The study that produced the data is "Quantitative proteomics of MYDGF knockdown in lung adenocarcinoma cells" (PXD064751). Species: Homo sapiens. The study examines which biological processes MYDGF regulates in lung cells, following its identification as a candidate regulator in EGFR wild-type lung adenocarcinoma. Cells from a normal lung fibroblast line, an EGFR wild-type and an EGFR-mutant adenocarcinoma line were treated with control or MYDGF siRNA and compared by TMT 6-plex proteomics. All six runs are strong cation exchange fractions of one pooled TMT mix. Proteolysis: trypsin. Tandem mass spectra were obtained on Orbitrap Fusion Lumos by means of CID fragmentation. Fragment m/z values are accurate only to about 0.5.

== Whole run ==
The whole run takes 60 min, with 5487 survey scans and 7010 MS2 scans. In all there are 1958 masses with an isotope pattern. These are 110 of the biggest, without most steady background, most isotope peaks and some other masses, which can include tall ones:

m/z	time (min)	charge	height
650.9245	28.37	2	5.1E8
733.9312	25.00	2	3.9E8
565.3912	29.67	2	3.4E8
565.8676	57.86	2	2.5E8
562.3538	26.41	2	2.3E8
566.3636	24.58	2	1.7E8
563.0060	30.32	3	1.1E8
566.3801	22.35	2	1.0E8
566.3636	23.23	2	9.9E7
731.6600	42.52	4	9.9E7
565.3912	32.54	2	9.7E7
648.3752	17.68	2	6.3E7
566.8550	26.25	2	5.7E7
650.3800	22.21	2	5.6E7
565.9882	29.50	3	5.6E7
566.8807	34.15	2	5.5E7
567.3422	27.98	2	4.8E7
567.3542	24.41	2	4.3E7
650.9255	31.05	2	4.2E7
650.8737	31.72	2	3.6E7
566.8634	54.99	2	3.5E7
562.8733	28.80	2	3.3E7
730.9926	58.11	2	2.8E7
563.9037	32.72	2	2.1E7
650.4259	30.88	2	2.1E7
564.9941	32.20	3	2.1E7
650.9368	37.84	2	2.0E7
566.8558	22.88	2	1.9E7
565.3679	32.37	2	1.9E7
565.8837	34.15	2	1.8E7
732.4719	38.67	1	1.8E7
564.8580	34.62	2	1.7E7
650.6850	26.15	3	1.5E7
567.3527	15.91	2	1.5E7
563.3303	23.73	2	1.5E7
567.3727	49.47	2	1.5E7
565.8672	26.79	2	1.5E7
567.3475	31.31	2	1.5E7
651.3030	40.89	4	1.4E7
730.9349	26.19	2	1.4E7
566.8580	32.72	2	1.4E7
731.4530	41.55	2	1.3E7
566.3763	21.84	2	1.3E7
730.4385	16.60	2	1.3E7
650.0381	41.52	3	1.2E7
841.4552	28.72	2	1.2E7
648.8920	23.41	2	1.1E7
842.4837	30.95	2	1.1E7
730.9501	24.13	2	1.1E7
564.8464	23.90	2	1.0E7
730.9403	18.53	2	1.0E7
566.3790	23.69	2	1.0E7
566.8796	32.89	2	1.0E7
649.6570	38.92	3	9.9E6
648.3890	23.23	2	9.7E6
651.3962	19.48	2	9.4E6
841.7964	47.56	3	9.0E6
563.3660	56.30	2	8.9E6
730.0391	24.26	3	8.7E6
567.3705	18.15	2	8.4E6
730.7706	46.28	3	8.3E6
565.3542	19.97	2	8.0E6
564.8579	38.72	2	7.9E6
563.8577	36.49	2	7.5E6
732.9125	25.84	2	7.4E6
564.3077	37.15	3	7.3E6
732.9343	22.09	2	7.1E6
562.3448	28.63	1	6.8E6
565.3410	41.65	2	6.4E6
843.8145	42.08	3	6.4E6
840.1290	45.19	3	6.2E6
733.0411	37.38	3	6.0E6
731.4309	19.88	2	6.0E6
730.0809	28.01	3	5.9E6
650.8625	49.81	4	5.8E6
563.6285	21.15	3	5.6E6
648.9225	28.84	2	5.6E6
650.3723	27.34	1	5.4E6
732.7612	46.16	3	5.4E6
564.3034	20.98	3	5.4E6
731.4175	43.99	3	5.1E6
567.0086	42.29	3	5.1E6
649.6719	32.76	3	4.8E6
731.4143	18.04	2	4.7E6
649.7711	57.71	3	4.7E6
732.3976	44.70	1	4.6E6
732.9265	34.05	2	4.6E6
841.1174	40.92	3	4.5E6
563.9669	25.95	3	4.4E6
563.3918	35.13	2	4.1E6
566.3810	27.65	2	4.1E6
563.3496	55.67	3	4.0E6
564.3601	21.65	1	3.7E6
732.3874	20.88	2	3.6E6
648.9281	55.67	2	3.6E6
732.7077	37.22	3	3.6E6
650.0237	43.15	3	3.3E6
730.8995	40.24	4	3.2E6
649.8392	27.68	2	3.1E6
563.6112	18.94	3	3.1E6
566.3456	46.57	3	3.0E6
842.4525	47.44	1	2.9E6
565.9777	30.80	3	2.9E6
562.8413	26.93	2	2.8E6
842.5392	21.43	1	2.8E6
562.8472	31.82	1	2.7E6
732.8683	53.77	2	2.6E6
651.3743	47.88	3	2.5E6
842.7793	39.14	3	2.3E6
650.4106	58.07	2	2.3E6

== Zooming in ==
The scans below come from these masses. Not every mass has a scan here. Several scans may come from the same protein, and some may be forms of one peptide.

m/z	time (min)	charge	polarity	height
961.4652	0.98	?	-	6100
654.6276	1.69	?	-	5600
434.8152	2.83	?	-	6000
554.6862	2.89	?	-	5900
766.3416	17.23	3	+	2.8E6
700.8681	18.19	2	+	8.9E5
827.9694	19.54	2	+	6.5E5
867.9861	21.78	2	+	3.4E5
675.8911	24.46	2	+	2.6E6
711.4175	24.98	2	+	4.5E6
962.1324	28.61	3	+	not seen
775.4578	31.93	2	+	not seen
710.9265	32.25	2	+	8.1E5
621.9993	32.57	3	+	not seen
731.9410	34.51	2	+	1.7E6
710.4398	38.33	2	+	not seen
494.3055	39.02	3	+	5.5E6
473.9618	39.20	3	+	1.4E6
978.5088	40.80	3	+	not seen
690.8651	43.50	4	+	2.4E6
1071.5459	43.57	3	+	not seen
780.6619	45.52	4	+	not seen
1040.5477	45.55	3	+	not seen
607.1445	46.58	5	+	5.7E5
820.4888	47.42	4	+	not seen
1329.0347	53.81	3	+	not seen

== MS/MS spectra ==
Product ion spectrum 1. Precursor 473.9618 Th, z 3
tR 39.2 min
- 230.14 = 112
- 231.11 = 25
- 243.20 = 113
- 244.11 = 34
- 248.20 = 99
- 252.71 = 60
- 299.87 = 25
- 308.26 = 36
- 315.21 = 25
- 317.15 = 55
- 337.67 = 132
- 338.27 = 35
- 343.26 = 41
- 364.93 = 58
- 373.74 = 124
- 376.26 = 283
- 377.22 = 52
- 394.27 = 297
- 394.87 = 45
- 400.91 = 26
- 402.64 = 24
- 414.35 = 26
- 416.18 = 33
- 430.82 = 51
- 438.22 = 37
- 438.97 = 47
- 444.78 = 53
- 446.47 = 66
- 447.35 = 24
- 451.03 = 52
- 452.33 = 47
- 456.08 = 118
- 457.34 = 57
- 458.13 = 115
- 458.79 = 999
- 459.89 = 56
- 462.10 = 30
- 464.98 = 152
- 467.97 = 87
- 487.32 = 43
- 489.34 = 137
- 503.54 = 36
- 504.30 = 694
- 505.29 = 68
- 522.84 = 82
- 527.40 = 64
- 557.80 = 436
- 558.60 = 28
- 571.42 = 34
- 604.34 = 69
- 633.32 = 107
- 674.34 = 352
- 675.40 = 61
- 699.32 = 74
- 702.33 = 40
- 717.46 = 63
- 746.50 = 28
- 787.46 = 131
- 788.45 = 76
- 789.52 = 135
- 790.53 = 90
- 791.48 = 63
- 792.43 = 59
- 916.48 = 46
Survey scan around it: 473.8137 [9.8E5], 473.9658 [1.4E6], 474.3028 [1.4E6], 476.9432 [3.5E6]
Labelled peaks:
ion	m/z
a1	315.21
b4²⁺	337.67
b1	343.26
y4²⁺	373.74
y1	376.26
y1 M+1	377.22
b5²⁺	394.27
b6²⁺	458.79
precursor-H2O³⁺	467.97
y2-NH3	487.32
y2	504.30
y2 M+1	505.29
b7²⁺	522.84
b3	527.40
y3	633.32
b4	674.34
b4 M+1	675.40
y4	746.50
b5	787.46
b5 M+1	788.45
b6	916.48
Putative peptide: (tmt)-LLAM(ox)LEQK(tmt) [very high, 99%]

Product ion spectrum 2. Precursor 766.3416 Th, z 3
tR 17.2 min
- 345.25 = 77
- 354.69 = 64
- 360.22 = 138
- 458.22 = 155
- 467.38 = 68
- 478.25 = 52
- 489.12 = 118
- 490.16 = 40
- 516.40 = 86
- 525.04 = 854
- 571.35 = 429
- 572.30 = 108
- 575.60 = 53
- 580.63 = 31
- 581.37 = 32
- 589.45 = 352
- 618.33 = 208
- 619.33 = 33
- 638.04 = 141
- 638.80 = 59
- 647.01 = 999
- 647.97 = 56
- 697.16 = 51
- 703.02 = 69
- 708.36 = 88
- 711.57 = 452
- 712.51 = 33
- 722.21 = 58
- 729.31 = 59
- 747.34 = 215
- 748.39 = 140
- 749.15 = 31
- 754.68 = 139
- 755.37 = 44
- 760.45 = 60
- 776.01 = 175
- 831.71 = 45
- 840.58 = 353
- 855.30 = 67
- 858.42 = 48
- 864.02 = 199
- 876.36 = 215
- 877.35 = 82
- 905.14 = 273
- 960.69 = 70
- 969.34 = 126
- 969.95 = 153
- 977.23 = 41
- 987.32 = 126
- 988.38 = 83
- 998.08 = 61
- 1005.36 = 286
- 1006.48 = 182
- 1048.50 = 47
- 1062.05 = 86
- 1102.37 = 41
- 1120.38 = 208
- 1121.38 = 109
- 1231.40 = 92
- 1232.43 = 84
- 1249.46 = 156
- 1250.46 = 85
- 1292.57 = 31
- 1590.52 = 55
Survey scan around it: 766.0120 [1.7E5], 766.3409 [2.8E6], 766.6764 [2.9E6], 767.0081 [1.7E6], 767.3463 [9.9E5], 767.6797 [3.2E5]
Labelled peaks:
ion	m/z
b1	345.25
b4²⁺	354.69
y3	360.22
b2	458.22
b6²⁺	467.38
y4	489.12
y4 M+1	490.16
b7²⁺	525.04
b3	571.35
b3 M+1	572.30
b8²⁺	589.45
y5	618.33
y5 M+1	619.33
b9-H2O²⁺	638.04
b9²⁺	647.01
b4	708.36
b10²⁺	711.57
y6-H2O	729.31
y6	747.34
precursor-H2O³⁺	760.45
b11²⁺	776.01
b12²⁺	840.58
y7-H2O	858.42
y14²⁺	864.02
y7	876.36
y7 M+1	877.35
b13²⁺	905.14
b14²⁺	969.34
b15²⁺	998.08
y8	1005.36
y8 M+1	1006.48
b7	1048.50
b16²⁺	1062.05
y9-H2O	1102.37
y9	1120.38
y9 M+1	1121.38
y10	1249.46
y10 M+1	1250.46
b9	1292.57
Putative peptide: (tmt)-DLIHD(-h2o)QDEDEEEEEGQR [moderate, 70%]; (tmt)-DLIHDQD(-h2o)EDEEEEEGQR [very low, 15%]
The site of the modification is ambiguous.

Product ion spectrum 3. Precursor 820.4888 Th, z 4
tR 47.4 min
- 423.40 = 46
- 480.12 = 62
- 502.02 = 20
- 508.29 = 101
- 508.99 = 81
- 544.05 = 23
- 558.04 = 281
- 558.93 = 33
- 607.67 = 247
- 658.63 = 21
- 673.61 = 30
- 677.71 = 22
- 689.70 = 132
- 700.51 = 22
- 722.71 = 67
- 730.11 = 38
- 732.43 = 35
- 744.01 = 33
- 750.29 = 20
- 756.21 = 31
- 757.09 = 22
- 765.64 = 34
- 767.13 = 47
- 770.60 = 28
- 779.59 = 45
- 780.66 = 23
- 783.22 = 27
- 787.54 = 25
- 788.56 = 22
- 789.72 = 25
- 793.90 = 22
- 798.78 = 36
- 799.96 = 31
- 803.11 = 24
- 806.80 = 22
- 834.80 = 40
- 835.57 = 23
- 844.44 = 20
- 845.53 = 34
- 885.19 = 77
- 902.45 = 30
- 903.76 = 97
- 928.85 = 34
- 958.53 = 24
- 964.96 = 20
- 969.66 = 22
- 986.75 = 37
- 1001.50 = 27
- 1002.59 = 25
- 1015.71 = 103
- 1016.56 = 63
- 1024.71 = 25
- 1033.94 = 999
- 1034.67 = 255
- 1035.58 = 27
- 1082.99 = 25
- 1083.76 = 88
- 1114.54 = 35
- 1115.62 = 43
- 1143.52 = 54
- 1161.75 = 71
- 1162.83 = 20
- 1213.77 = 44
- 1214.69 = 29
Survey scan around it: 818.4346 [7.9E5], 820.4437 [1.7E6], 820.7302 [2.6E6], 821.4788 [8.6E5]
Labelled peaks:
ion	m/z
b7²⁺	508.29
b8²⁺	558.04
b9²⁺	607.67
y17³⁺	689.70
b4	732.43
b5	845.53
y14²⁺	885.19
b6	958.53
b7	1015.71
b7 M+1	1016.56
y17²⁺	1033.94
b8	1114.54
b9	1213.77
b9 M+1	1214.69
Putative peptide: (tmt)-FINQLLGVVPLSTPTEDK(tmt)LALPADIR [high, 90%]

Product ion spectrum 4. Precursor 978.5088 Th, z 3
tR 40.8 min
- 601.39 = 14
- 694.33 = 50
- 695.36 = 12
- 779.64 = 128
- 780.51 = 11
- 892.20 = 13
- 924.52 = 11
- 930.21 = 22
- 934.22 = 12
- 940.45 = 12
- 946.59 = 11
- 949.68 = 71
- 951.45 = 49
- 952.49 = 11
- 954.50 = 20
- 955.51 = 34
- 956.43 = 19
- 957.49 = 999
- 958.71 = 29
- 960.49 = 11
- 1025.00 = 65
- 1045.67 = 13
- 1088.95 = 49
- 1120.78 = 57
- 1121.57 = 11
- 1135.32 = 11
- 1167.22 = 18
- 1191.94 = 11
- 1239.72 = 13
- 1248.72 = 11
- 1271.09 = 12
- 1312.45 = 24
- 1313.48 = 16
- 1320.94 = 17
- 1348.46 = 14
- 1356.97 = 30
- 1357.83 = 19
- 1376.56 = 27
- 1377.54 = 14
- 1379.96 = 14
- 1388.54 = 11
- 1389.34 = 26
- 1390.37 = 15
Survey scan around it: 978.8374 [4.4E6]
Labelled peaks:
ion	m/z
b4	694.33
b4 M+1	695.36
y12²⁺	779.64
b7	951.45
b7 M+1	952.49
y9-NH3	955.51
y9-NH3 M+1	956.43
y18²⁺	1120.78
b10	1376.56
b10 M+1	1377.54
Putative peptide: (tmt)-YGEDSGLM(ox)YDLK(tmt)DQGGELLSLR [high, 90%]

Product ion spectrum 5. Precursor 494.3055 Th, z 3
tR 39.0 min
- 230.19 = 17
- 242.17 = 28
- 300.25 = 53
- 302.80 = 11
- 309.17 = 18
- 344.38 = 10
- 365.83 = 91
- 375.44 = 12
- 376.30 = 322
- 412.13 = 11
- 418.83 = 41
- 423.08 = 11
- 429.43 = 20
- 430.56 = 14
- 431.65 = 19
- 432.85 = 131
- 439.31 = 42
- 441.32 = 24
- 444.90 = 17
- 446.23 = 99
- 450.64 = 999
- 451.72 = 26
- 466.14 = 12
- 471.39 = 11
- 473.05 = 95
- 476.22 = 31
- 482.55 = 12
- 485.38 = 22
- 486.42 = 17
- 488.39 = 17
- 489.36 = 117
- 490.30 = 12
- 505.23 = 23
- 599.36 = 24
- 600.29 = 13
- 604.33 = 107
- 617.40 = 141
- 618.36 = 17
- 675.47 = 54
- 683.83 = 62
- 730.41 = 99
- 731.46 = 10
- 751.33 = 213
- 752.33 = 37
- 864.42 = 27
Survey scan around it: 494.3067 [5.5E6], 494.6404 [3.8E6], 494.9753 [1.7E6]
Labelled peaks:
ion	m/z
y4²⁺	365.83
b4²⁺	376.30
b5²⁺	432.85
y5²⁺	439.31
y2	489.36
y2 M+1	490.30
b2	505.23
y3-H2O	599.36
b3	604.33
y3	617.40
y3 M+1	618.36
b7²⁺	675.47
y4	730.41
y4 M+1	731.46
b4	751.33
b4 M+1	752.33
b5	864.42
Putative peptide: (tmt)-FQVM(ox)IQK(tmt)L [very high, 99%]

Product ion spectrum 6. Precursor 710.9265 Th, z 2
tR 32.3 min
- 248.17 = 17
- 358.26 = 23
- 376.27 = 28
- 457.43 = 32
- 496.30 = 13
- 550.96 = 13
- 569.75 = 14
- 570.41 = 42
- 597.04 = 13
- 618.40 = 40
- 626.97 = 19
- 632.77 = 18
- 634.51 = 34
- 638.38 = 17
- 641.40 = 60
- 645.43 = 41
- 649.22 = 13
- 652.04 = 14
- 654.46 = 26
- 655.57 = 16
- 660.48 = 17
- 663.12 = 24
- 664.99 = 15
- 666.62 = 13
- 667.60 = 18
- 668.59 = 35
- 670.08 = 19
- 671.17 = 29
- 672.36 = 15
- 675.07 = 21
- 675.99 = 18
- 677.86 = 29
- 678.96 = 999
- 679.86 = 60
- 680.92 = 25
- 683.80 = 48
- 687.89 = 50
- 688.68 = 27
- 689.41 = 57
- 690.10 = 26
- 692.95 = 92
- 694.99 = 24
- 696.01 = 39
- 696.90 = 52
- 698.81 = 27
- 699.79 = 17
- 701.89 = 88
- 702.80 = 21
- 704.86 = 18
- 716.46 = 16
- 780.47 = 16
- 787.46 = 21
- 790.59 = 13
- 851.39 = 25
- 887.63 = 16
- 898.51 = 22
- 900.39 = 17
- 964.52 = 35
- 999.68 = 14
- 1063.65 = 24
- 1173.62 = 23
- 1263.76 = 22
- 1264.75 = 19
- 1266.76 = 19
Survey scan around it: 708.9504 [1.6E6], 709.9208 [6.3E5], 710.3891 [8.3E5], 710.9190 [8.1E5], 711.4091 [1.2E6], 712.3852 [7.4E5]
Labelled peaks:
ion	m/z
y1	376.27
b2	457.43
b3	570.41
b4	641.40
precursor-H2O²⁺	701.89
y5	851.39
b6	898.51
y6	964.52
y7	1063.65
Putative peptide: (tmt)-QVLAAWM(ox)K(tmt) [high, 90%]

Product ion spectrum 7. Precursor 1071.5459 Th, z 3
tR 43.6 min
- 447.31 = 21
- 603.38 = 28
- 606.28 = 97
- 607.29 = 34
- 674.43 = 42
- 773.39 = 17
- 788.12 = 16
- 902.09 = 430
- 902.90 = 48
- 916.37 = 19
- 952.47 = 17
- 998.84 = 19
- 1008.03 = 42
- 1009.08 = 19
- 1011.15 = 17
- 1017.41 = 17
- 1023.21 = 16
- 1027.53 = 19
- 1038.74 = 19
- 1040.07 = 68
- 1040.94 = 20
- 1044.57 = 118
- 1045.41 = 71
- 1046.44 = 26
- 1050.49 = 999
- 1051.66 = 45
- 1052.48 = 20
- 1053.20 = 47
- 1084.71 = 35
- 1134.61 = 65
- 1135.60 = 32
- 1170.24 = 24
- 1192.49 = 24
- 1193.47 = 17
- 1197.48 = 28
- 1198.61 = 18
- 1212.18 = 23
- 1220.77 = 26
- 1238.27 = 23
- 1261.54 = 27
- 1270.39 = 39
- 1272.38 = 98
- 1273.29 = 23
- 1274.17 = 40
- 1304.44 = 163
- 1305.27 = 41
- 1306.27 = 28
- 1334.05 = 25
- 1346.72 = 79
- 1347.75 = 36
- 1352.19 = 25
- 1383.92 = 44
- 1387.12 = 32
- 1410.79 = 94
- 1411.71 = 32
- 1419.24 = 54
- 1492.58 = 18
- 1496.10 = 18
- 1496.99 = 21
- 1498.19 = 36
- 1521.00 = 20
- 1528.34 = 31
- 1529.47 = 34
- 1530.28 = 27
Labelled peaks:
ion	m/z
y2	447.31
y4	603.38
b3	606.28
b3 M+1	607.29
y5	674.43
b12²⁺	902.09
b5	916.37
b14²⁺	1040.07
y17²⁺	1084.71
y9	1134.61
y9 M+1	1135.60
b16²⁺	1170.24
b7	1192.49
b7 M+1	1193.47
b17²⁺	1220.77
y20²⁺	1304.44
b20²⁺	1334.05
y11	1410.79
y11 M+1	1411.71
Putative peptide: (tmt)-FNDYFEFPRELDM(ox)EPYTVAGVAK(tmt) [very high, 99%]

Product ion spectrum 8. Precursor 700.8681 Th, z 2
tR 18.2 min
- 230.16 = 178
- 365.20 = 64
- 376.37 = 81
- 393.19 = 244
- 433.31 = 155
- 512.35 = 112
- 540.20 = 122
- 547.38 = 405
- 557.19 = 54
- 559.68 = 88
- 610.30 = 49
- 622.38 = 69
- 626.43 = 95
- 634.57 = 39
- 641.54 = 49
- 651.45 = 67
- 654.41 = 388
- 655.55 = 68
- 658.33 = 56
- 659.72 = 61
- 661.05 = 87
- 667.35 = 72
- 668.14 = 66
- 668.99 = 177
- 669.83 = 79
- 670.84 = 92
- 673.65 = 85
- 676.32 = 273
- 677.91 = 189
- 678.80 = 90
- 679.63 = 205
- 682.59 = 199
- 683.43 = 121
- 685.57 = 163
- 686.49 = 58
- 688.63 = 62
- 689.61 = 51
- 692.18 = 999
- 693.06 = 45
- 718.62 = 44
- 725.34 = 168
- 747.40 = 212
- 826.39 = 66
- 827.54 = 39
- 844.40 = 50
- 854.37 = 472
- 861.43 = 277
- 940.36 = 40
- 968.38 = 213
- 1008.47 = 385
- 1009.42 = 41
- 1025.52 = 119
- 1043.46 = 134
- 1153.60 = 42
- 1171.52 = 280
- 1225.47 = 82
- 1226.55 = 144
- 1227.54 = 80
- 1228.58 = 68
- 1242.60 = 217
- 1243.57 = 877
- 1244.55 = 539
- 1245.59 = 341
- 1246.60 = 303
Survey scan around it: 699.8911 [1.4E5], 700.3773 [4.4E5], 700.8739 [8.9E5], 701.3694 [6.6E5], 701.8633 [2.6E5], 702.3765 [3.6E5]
Labelled peaks:
ion	m/z
a1	365.20
y1	376.37
b1	393.19
y2	433.31
a2	512.35
b2	540.20
y3	547.38
a3	626.43
b3	654.41
b3 M+1	655.55
y4-H2O	658.33
y4	676.32
precursor-H2O²⁺	692.18
b4	725.34
y5	747.40
a5	826.39
y6-NH3	844.40
b5	854.37
y6	861.43
a6	940.36
b6	968.38
y7	1008.47
y7 M+1	1009.42
b7	1025.52
Putative peptide: (tmt)-M(diox)FNAENGK(tmt) [high, 90%]

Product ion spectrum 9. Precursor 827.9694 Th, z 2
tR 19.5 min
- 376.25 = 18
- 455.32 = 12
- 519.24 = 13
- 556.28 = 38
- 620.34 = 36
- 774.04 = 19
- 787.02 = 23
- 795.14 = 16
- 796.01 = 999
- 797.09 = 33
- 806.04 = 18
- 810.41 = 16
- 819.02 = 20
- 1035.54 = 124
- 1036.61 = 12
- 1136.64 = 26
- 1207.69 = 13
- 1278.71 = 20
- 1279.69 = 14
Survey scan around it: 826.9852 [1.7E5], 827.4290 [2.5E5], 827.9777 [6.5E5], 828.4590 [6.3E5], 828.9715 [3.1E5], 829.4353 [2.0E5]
Labelled peaks:
ion	m/z
y1	376.25
b3	519.24
y5	810.41
y8	1035.54
y8 M+1	1036.61
y9	1136.64
y11	1278.71
Putative peptide: (tmt)-M(ox)AATPGAATYVK(tmt) [very high, 99%]

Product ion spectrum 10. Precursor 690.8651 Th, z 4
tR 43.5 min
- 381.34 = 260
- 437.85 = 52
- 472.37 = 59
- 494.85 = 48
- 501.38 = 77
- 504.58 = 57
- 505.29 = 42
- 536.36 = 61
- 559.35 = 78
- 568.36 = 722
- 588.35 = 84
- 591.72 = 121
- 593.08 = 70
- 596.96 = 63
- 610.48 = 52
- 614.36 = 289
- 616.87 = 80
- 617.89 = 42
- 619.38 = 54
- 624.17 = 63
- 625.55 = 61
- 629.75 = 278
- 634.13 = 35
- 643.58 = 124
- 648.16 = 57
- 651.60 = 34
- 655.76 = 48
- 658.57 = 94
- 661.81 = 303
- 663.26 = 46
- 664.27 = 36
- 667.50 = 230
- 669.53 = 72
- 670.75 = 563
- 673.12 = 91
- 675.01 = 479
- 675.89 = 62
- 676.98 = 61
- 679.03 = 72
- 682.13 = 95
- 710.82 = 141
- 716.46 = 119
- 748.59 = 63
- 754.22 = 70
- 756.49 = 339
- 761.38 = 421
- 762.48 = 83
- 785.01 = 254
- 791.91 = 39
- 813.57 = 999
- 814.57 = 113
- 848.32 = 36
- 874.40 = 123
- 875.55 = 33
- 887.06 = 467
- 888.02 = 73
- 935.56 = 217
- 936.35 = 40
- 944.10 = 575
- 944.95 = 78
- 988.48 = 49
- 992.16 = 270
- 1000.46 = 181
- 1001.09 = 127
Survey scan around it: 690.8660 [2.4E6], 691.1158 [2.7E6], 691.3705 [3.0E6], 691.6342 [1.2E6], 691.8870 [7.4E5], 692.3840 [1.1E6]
Labelled peaks:
ion	m/z
b5²⁺	381.34
b3	501.38
b8²⁺	568.36
y16³⁺	591.72
b4	614.36
y17³⁺	629.75
y11²⁺	643.58
y5	663.26
y18³⁺	667.50
y19³⁺	716.46
y13²⁺	756.49
b5	761.38
b5 M+1	762.48
y14²⁺	785.01
y15²⁺	813.57
b6	874.40
b6 M+1	875.55
y16²⁺	887.06
y17²⁺	944.10
b7	988.48
y18²⁺	1000.46
Putative peptide: (tmt)-TGILM(ox)LNM(ox)GGPETLGDVHDFLLR [very high, 99%]

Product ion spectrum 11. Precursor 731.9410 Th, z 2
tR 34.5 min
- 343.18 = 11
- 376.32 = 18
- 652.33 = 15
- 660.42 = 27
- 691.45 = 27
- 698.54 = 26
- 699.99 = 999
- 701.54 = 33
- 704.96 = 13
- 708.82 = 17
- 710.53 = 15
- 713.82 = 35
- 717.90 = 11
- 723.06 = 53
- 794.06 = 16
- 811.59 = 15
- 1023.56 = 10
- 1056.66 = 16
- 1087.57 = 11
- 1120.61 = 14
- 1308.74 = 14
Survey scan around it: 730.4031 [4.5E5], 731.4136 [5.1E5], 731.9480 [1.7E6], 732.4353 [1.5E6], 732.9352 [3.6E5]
Labelled peaks:
ion	m/z
y1	376.32
y3	652.33
b4	698.54
precursor-H2O²⁺	723.06
b5	811.59
b7	1087.57
Putative peptide: (tmt)-INQILM(ox)EK(tmt) [high, 90%]

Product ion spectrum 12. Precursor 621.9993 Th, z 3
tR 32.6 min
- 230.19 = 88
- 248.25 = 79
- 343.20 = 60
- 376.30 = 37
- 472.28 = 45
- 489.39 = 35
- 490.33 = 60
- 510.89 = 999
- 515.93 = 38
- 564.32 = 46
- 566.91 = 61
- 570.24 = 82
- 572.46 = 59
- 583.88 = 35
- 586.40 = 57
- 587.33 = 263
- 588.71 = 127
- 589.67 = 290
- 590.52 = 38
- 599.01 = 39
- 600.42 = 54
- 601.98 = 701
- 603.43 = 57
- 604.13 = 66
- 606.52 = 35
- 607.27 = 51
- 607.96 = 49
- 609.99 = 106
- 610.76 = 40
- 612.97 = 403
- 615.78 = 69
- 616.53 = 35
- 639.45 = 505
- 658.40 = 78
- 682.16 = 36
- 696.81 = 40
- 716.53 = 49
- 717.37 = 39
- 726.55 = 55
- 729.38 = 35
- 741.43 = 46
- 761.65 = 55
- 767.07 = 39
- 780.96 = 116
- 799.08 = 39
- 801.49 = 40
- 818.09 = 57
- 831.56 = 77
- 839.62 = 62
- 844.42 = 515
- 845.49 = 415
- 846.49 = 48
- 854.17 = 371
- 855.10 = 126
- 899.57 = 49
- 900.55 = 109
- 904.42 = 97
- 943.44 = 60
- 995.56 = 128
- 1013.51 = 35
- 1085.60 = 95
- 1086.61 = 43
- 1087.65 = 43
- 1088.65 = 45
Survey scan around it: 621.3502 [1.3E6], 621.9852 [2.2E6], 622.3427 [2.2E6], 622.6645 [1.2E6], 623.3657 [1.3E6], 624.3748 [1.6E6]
Labelled peaks:
ion	m/z
b1	343.20
y8²⁺	510.89
b3	587.33
y5	601.98
y11²⁺	639.45
b4	658.40
y12²⁺	696.81
b5	729.38
y6-NH3	741.43
b12²⁺	780.96
b6	844.42
y7-NH3	904.42
b7	943.44
Putative peptide: (tmt)-LEDAADVYRGLQER [very high, 99%]

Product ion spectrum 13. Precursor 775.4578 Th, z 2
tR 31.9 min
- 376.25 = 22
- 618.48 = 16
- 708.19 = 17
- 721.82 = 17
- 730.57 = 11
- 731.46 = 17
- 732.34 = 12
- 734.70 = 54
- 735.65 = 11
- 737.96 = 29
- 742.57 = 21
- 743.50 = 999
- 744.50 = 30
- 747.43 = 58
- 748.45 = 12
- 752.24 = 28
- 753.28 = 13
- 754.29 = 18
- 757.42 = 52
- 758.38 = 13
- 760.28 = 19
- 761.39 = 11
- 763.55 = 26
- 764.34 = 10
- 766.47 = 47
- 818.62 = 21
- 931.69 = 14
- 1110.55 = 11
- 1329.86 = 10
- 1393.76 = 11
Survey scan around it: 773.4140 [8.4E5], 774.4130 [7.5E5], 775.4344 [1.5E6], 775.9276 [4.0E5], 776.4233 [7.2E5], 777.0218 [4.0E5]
Labelled peaks:
ion	m/z
y1	376.25
precursor-H2O²⁺	766.47
y5	818.62
Putative peptide: (tmt)-M(ox)NQLSLLEK(tmt) [high, 90%]

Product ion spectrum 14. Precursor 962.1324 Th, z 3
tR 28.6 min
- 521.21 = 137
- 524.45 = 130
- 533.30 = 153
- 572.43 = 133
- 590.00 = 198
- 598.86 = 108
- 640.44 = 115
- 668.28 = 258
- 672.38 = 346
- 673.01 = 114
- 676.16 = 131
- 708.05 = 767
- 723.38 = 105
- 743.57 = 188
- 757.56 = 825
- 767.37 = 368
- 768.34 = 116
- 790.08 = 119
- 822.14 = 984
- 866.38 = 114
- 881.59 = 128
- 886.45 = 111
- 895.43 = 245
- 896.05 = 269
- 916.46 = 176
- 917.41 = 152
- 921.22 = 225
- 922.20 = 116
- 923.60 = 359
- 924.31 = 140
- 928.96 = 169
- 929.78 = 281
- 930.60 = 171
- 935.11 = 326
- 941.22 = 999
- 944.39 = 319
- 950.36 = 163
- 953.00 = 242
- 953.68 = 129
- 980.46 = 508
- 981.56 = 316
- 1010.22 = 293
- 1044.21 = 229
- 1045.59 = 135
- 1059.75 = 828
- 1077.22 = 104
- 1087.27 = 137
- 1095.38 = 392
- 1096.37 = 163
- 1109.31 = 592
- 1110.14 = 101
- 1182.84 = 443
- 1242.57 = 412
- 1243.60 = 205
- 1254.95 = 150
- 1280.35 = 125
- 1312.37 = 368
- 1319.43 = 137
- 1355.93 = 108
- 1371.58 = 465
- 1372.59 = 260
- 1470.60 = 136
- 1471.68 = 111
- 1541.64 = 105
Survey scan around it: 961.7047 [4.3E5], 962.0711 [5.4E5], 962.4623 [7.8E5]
Labelled peaks:
ion	m/z
y5	521.21
b10²⁺	598.86
y6	668.28
b11²⁺	672.38
b12²⁺	708.05
b5	723.38
b13²⁺	757.56
y7	767.37
y7 M+1	768.34
b14²⁺	822.14
y8	866.38
b7	881.59
b15-H2O²⁺	886.45
b15²⁺	895.43
y9	923.60
b16²⁺	953.00
y10	980.46
b18²⁺	1010.22
b19²⁺	1059.75
y11	1095.38
y11 M+1	1096.37
b20²⁺	1109.31
b21²⁺	1182.84
y12	1242.57
y12 M+1	1243.60
b23²⁺ or y24-H2O²⁺	1254.95
b24²⁺	1312.37
b25²⁺	1355.93
y13	1371.58
y13 M+1	1372.59
y14	1470.60
y14 M+1	1471.68
y15	1541.64
Putative peptide: (tmt)-AGEVHTGTTIM(ox)AVEFDGGVVM(ox)GSDSR [very high, 99%]

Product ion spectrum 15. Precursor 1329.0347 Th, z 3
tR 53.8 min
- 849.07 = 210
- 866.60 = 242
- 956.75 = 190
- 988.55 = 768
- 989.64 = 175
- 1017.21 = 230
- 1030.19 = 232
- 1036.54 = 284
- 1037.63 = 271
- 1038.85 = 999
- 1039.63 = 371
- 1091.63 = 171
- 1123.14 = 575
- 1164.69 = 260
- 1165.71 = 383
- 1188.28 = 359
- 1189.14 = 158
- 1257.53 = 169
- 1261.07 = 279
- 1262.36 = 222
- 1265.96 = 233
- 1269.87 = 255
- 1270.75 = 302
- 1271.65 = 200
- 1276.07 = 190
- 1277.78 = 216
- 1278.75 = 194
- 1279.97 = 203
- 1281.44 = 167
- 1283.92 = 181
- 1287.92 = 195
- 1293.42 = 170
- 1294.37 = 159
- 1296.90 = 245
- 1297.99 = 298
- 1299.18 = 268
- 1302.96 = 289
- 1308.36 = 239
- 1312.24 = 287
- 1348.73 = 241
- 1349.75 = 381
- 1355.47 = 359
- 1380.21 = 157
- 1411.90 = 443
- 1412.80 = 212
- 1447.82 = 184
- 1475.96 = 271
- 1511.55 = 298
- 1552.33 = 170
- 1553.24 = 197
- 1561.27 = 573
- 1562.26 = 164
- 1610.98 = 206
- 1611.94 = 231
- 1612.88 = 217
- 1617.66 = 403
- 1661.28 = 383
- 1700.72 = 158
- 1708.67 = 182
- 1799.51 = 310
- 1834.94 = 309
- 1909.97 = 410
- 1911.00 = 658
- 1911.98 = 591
Labelled peaks: no ion series assigned
Putative peptide: no peptide assigned

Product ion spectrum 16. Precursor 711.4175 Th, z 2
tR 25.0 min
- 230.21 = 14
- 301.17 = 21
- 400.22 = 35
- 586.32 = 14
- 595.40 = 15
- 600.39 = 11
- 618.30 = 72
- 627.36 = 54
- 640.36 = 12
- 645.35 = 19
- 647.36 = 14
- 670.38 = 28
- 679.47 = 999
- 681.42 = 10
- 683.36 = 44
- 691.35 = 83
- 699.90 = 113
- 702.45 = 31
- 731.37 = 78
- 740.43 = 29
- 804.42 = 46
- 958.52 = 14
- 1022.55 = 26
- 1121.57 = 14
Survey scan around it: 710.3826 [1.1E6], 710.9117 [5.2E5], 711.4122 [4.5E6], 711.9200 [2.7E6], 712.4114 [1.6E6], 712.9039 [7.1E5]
Labelled peaks:
ion	m/z
b1	301.17
b2	400.22
b3	618.30
y4	691.35
precursor-H2O²⁺	702.45
b4	731.37
y5	804.42
y6	1022.55
Putative peptide: (tmt)-AVW(diox)LPAM(ox)K(tmt) [high, 85%]

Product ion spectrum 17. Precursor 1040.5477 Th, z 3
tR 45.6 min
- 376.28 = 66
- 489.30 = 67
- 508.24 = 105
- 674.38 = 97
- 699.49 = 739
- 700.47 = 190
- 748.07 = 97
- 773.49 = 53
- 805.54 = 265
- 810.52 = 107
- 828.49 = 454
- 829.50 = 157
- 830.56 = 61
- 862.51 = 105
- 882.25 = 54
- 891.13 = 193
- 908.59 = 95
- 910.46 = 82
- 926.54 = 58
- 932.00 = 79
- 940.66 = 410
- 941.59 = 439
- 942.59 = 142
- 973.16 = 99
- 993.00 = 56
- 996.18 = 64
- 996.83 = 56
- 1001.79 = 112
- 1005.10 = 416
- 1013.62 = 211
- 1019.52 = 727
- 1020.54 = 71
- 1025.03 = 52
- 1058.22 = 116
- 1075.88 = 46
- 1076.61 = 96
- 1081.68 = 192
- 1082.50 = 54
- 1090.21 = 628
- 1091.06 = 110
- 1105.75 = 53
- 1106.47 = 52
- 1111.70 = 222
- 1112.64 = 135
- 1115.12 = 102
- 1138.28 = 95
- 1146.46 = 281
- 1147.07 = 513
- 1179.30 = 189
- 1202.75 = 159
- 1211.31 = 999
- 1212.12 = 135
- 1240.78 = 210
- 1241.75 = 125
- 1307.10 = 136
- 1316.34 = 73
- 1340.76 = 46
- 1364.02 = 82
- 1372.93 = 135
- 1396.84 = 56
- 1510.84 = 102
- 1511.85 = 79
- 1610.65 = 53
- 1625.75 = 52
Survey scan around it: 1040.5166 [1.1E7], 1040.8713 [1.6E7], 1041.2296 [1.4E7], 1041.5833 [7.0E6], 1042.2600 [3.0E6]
Labelled peaks:
ion	m/z
y1	376.28
y2	489.30
b2	508.24
b10²⁺	674.38
y4	699.49
y4 M+1	700.47
b11²⁺	748.07
b12²⁺	805.54
y5-H2O	810.52
y5	828.49
y5 M+1	829.50
b13²⁺	862.51
b14²⁺	891.13
b6	910.46
b15²⁺	940.66
y6	941.59
y6 M+1	942.59
b16²⁺	1005.10
b18²⁺	1090.21
y18²⁺	1105.75
y8	1111.70
y8 M+1	1112.64
b19²⁺	1146.46
b20²⁺	1211.31
y9	1240.78
y9 M+1	1241.75
b22-H2O²⁺ or y22²⁺	1307.10
b22²⁺	1316.34
b23²⁺	1372.93
y11	1396.84
y12	1510.84
y12 M+1	1511.85
Putative peptide: (tmt)-YDAM(ox)ALGNHEFDNGVEGLIEPLLK(tmt) [very high, 99%]

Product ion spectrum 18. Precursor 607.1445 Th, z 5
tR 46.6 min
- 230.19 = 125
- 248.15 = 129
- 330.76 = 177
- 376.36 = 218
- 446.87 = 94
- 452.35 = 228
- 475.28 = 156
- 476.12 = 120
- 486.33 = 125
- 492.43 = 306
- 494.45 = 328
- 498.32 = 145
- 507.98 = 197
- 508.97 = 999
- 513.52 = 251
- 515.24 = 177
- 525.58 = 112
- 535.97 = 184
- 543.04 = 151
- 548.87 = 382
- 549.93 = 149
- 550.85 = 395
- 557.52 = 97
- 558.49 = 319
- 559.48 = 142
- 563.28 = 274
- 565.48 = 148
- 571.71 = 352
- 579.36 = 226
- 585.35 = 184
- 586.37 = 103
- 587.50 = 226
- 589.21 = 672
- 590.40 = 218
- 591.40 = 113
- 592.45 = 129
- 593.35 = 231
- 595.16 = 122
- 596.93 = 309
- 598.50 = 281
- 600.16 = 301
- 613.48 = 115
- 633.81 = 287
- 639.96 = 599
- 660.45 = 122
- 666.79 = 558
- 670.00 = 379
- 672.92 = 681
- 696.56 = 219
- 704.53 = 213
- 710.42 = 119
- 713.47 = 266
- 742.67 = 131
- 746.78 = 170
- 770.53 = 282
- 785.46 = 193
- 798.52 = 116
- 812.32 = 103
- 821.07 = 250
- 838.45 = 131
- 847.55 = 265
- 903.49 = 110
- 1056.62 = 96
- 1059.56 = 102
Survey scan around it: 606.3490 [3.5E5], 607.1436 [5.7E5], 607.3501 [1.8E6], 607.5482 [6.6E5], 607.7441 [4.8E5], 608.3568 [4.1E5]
Labelled peaks:
ion	m/z
y1	376.36
y2	475.28
y6²⁺	492.43
b7²⁺	508.97
b3	513.52
y7²⁺	548.87
b8²⁺	558.49
y8²⁺	613.48
y14³⁺ or b9²⁺	639.96
b4	660.45
y9²⁺	670.00
y15³⁺	672.92
y10²⁺	713.47
y11²⁺	770.53
y12²⁺	821.07
b13²⁺	847.55
b6	903.49
Putative peptide: (tmt)-AVLM(ox)ENIVYLTNSLELEHIEVK(tmt) [very high, 99%]

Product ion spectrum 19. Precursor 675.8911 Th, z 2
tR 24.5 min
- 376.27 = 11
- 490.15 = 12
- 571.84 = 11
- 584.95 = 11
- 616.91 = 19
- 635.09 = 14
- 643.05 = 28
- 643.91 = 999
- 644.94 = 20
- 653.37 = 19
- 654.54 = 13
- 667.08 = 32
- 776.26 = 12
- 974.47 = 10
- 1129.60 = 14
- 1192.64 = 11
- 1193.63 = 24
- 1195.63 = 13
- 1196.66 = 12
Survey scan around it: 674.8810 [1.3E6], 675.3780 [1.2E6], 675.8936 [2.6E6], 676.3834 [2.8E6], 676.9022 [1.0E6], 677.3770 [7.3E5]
Labelled peaks:
ion	m/z
precursor-H2O²⁺	667.08
Putative peptide: (tmt)-M(ox)LEELNK(tmt) [high, 90%]

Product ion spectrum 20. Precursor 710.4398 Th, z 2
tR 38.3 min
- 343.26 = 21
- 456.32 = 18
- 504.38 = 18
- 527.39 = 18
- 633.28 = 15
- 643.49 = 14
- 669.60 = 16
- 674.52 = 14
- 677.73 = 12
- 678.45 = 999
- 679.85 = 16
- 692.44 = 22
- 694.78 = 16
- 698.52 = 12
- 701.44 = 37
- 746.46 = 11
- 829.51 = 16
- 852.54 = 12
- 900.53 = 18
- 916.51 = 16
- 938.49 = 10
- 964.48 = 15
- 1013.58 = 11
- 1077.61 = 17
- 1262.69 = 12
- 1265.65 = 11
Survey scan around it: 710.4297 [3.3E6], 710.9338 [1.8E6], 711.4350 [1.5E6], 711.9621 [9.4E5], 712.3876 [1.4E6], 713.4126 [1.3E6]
Labelled peaks:
ion	m/z
b1	343.26
precursor-H2O²⁺	701.44
b6	916.51
Putative peptide: (tmt)-LLAM(ox)LEQK(tmt) [high, 90%]

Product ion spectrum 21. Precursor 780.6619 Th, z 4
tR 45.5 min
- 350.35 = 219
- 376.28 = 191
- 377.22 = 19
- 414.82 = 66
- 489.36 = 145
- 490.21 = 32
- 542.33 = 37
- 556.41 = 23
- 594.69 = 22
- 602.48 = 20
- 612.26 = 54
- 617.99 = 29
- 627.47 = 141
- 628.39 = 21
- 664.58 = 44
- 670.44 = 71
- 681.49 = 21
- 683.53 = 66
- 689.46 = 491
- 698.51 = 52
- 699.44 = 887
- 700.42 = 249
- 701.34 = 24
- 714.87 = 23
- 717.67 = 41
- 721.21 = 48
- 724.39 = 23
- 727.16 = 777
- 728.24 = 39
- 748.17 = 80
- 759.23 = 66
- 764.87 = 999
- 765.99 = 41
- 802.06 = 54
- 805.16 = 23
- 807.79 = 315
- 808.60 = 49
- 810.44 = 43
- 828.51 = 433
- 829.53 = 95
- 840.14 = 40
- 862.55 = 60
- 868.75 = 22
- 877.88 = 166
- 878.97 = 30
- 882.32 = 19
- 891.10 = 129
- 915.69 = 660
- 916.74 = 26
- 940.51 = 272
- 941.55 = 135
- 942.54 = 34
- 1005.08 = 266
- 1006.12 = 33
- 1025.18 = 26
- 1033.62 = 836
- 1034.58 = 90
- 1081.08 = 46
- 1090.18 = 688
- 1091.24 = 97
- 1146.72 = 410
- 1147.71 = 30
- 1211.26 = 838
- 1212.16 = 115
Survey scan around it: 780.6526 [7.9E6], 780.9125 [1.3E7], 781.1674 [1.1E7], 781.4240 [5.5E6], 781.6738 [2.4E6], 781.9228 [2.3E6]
The same neutral mass as scan 17, at another charge and at about the same time. Shared peaks include that scan's b16²⁺, b18²⁺, b19²⁺, b20²⁺, y1, y2, y4 and y5.
Labelled peaks:
ion	m/z
y4²⁺	350.35
y1	376.28
y1 M+1	377.22
y5²⁺	414.82
y2	489.36
y8²⁺	556.41
y3	602.48
y10²⁺	670.44
y4-H2O	681.49
y4	699.44
y4 M+1	700.42
y5-H2O	810.44
y5	828.51
y5 M+1	829.53
b13²⁺	862.55
b14²⁺	891.10
b15²⁺	940.51
b16²⁺	1005.08
b17²⁺	1033.62
b18²⁺	1090.18
b19²⁺	1146.72
b20²⁺	1211.26
Putative peptide: (tmt)-YDAM(ox)ALGNHEFDNGVEGLIEPLLK(tmt) [very high, 99%]

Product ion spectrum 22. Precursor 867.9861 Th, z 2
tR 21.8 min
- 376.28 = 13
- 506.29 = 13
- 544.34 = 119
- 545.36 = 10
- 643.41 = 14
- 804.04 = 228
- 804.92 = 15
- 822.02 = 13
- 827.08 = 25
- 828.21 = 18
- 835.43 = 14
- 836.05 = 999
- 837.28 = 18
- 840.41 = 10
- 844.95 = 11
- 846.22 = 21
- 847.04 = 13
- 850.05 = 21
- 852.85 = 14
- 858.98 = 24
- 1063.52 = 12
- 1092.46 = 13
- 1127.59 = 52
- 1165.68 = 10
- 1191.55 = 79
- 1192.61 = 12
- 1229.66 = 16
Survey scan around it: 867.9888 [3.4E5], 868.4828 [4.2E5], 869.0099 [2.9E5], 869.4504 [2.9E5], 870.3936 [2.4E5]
Labelled peaks:
ion	m/z
y1	376.28
y3	544.34
y3 M+1	545.36
y4	643.41
precursor-H2O²⁺	858.98
b7	1092.46
b8	1191.55
b8 M+1	1192.61
Putative peptide: (tmt)-EM(ox)PM(ox)QTLVPAK(tmt) [moderate, 70%]; (tmt)-EFHTTGLAWSK(tmt) [very low, 10%]
More than one sequence is compatible with the scan.

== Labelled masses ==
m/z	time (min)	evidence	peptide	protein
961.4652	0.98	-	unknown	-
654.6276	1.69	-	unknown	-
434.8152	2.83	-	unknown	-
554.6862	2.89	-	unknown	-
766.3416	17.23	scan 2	(tmt)-DLIHD(-h2o)QDEDEEEEEGQR (site uncertain)	NSFL1C
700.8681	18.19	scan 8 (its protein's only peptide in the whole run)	(tmt)-M(diox)FNAENGK(tmt)	TALDO1 (rests on one peptide)
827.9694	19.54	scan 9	(tmt)-M(ox)AATPGAATYVK(tmt)	EMSY
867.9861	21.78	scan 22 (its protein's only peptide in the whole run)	(tmt)-EM(ox)PM(ox)QTLVPAK(tmt) (uncertain)	PSAP, if the peptide is right (rests on one peptide)
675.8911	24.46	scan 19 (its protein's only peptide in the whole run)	(tmt)-M(ox)LEELNK(tmt)	DIDO1 (rests on one peptide)
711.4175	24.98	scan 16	(tmt)-AVW(diox)LPAM(ox)K(tmt)	AP1B1
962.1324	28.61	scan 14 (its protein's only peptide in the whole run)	(tmt)-AGEVHTGTTIM(ox)AVEFDGGVVM(ox)GSDSR	PSMB9 (rests on one peptide)
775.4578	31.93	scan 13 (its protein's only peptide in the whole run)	(tmt)-M(ox)NQLSLLEK(tmt)	EHBP1 (rests on one peptide)
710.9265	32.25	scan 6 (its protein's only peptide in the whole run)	(tmt)-QVLAAWM(ox)K(tmt)	NT5DC2 (rests on one peptide)
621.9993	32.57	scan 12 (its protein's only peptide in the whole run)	(tmt)-LEDAADVYRGLQER	NAA15 (rests on one peptide)
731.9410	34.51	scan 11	(tmt)-INQILM(ox)EK(tmt)	INTS3
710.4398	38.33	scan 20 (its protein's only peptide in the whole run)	(tmt)-LLAM(ox)LEQK(tmt)	SPDL1 (rests on one peptide)
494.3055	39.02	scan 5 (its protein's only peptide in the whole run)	(tmt)-FQVM(ox)IQK(tmt)L	TRAPPC6B (rests on one peptide)
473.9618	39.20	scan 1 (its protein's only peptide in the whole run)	(tmt)-LLAM(ox)LEQK(tmt)	SPDL1 (rests on one peptide)
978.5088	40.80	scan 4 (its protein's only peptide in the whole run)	(tmt)-YGEDSGLM(ox)YDLK(tmt)DQGGELLSLR	HARS2 (rests on one peptide)
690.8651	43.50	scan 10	(tmt)-TGILM(ox)LNM(ox)GGPETLGDVHDFLLR	FECH
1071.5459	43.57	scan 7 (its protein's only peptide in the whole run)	(tmt)-FNDYFEFPRELDM(ox)EPYTVAGVAK(tmt)	USP9X (rests on one peptide)
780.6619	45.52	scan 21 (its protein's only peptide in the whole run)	(tmt)-YDAM(ox)ALGNHEFDNGVEGLIEPLLK(tmt)	NT5E (rests on one peptide)
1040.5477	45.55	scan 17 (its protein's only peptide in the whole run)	(tmt)-YDAM(ox)ALGNHEFDNGVEGLIEPLLK(tmt)	NT5E (rests on one peptide)
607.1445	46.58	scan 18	(tmt)-AVLM(ox)ENIVYLTNSLELEHIEVK(tmt)	LARS1
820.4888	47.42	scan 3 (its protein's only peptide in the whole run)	(tmt)-FINQLLGVVPLSTPTEDK(tmt)LALPADIR	NAA25 (rests on one peptide)
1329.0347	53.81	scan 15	unknown	-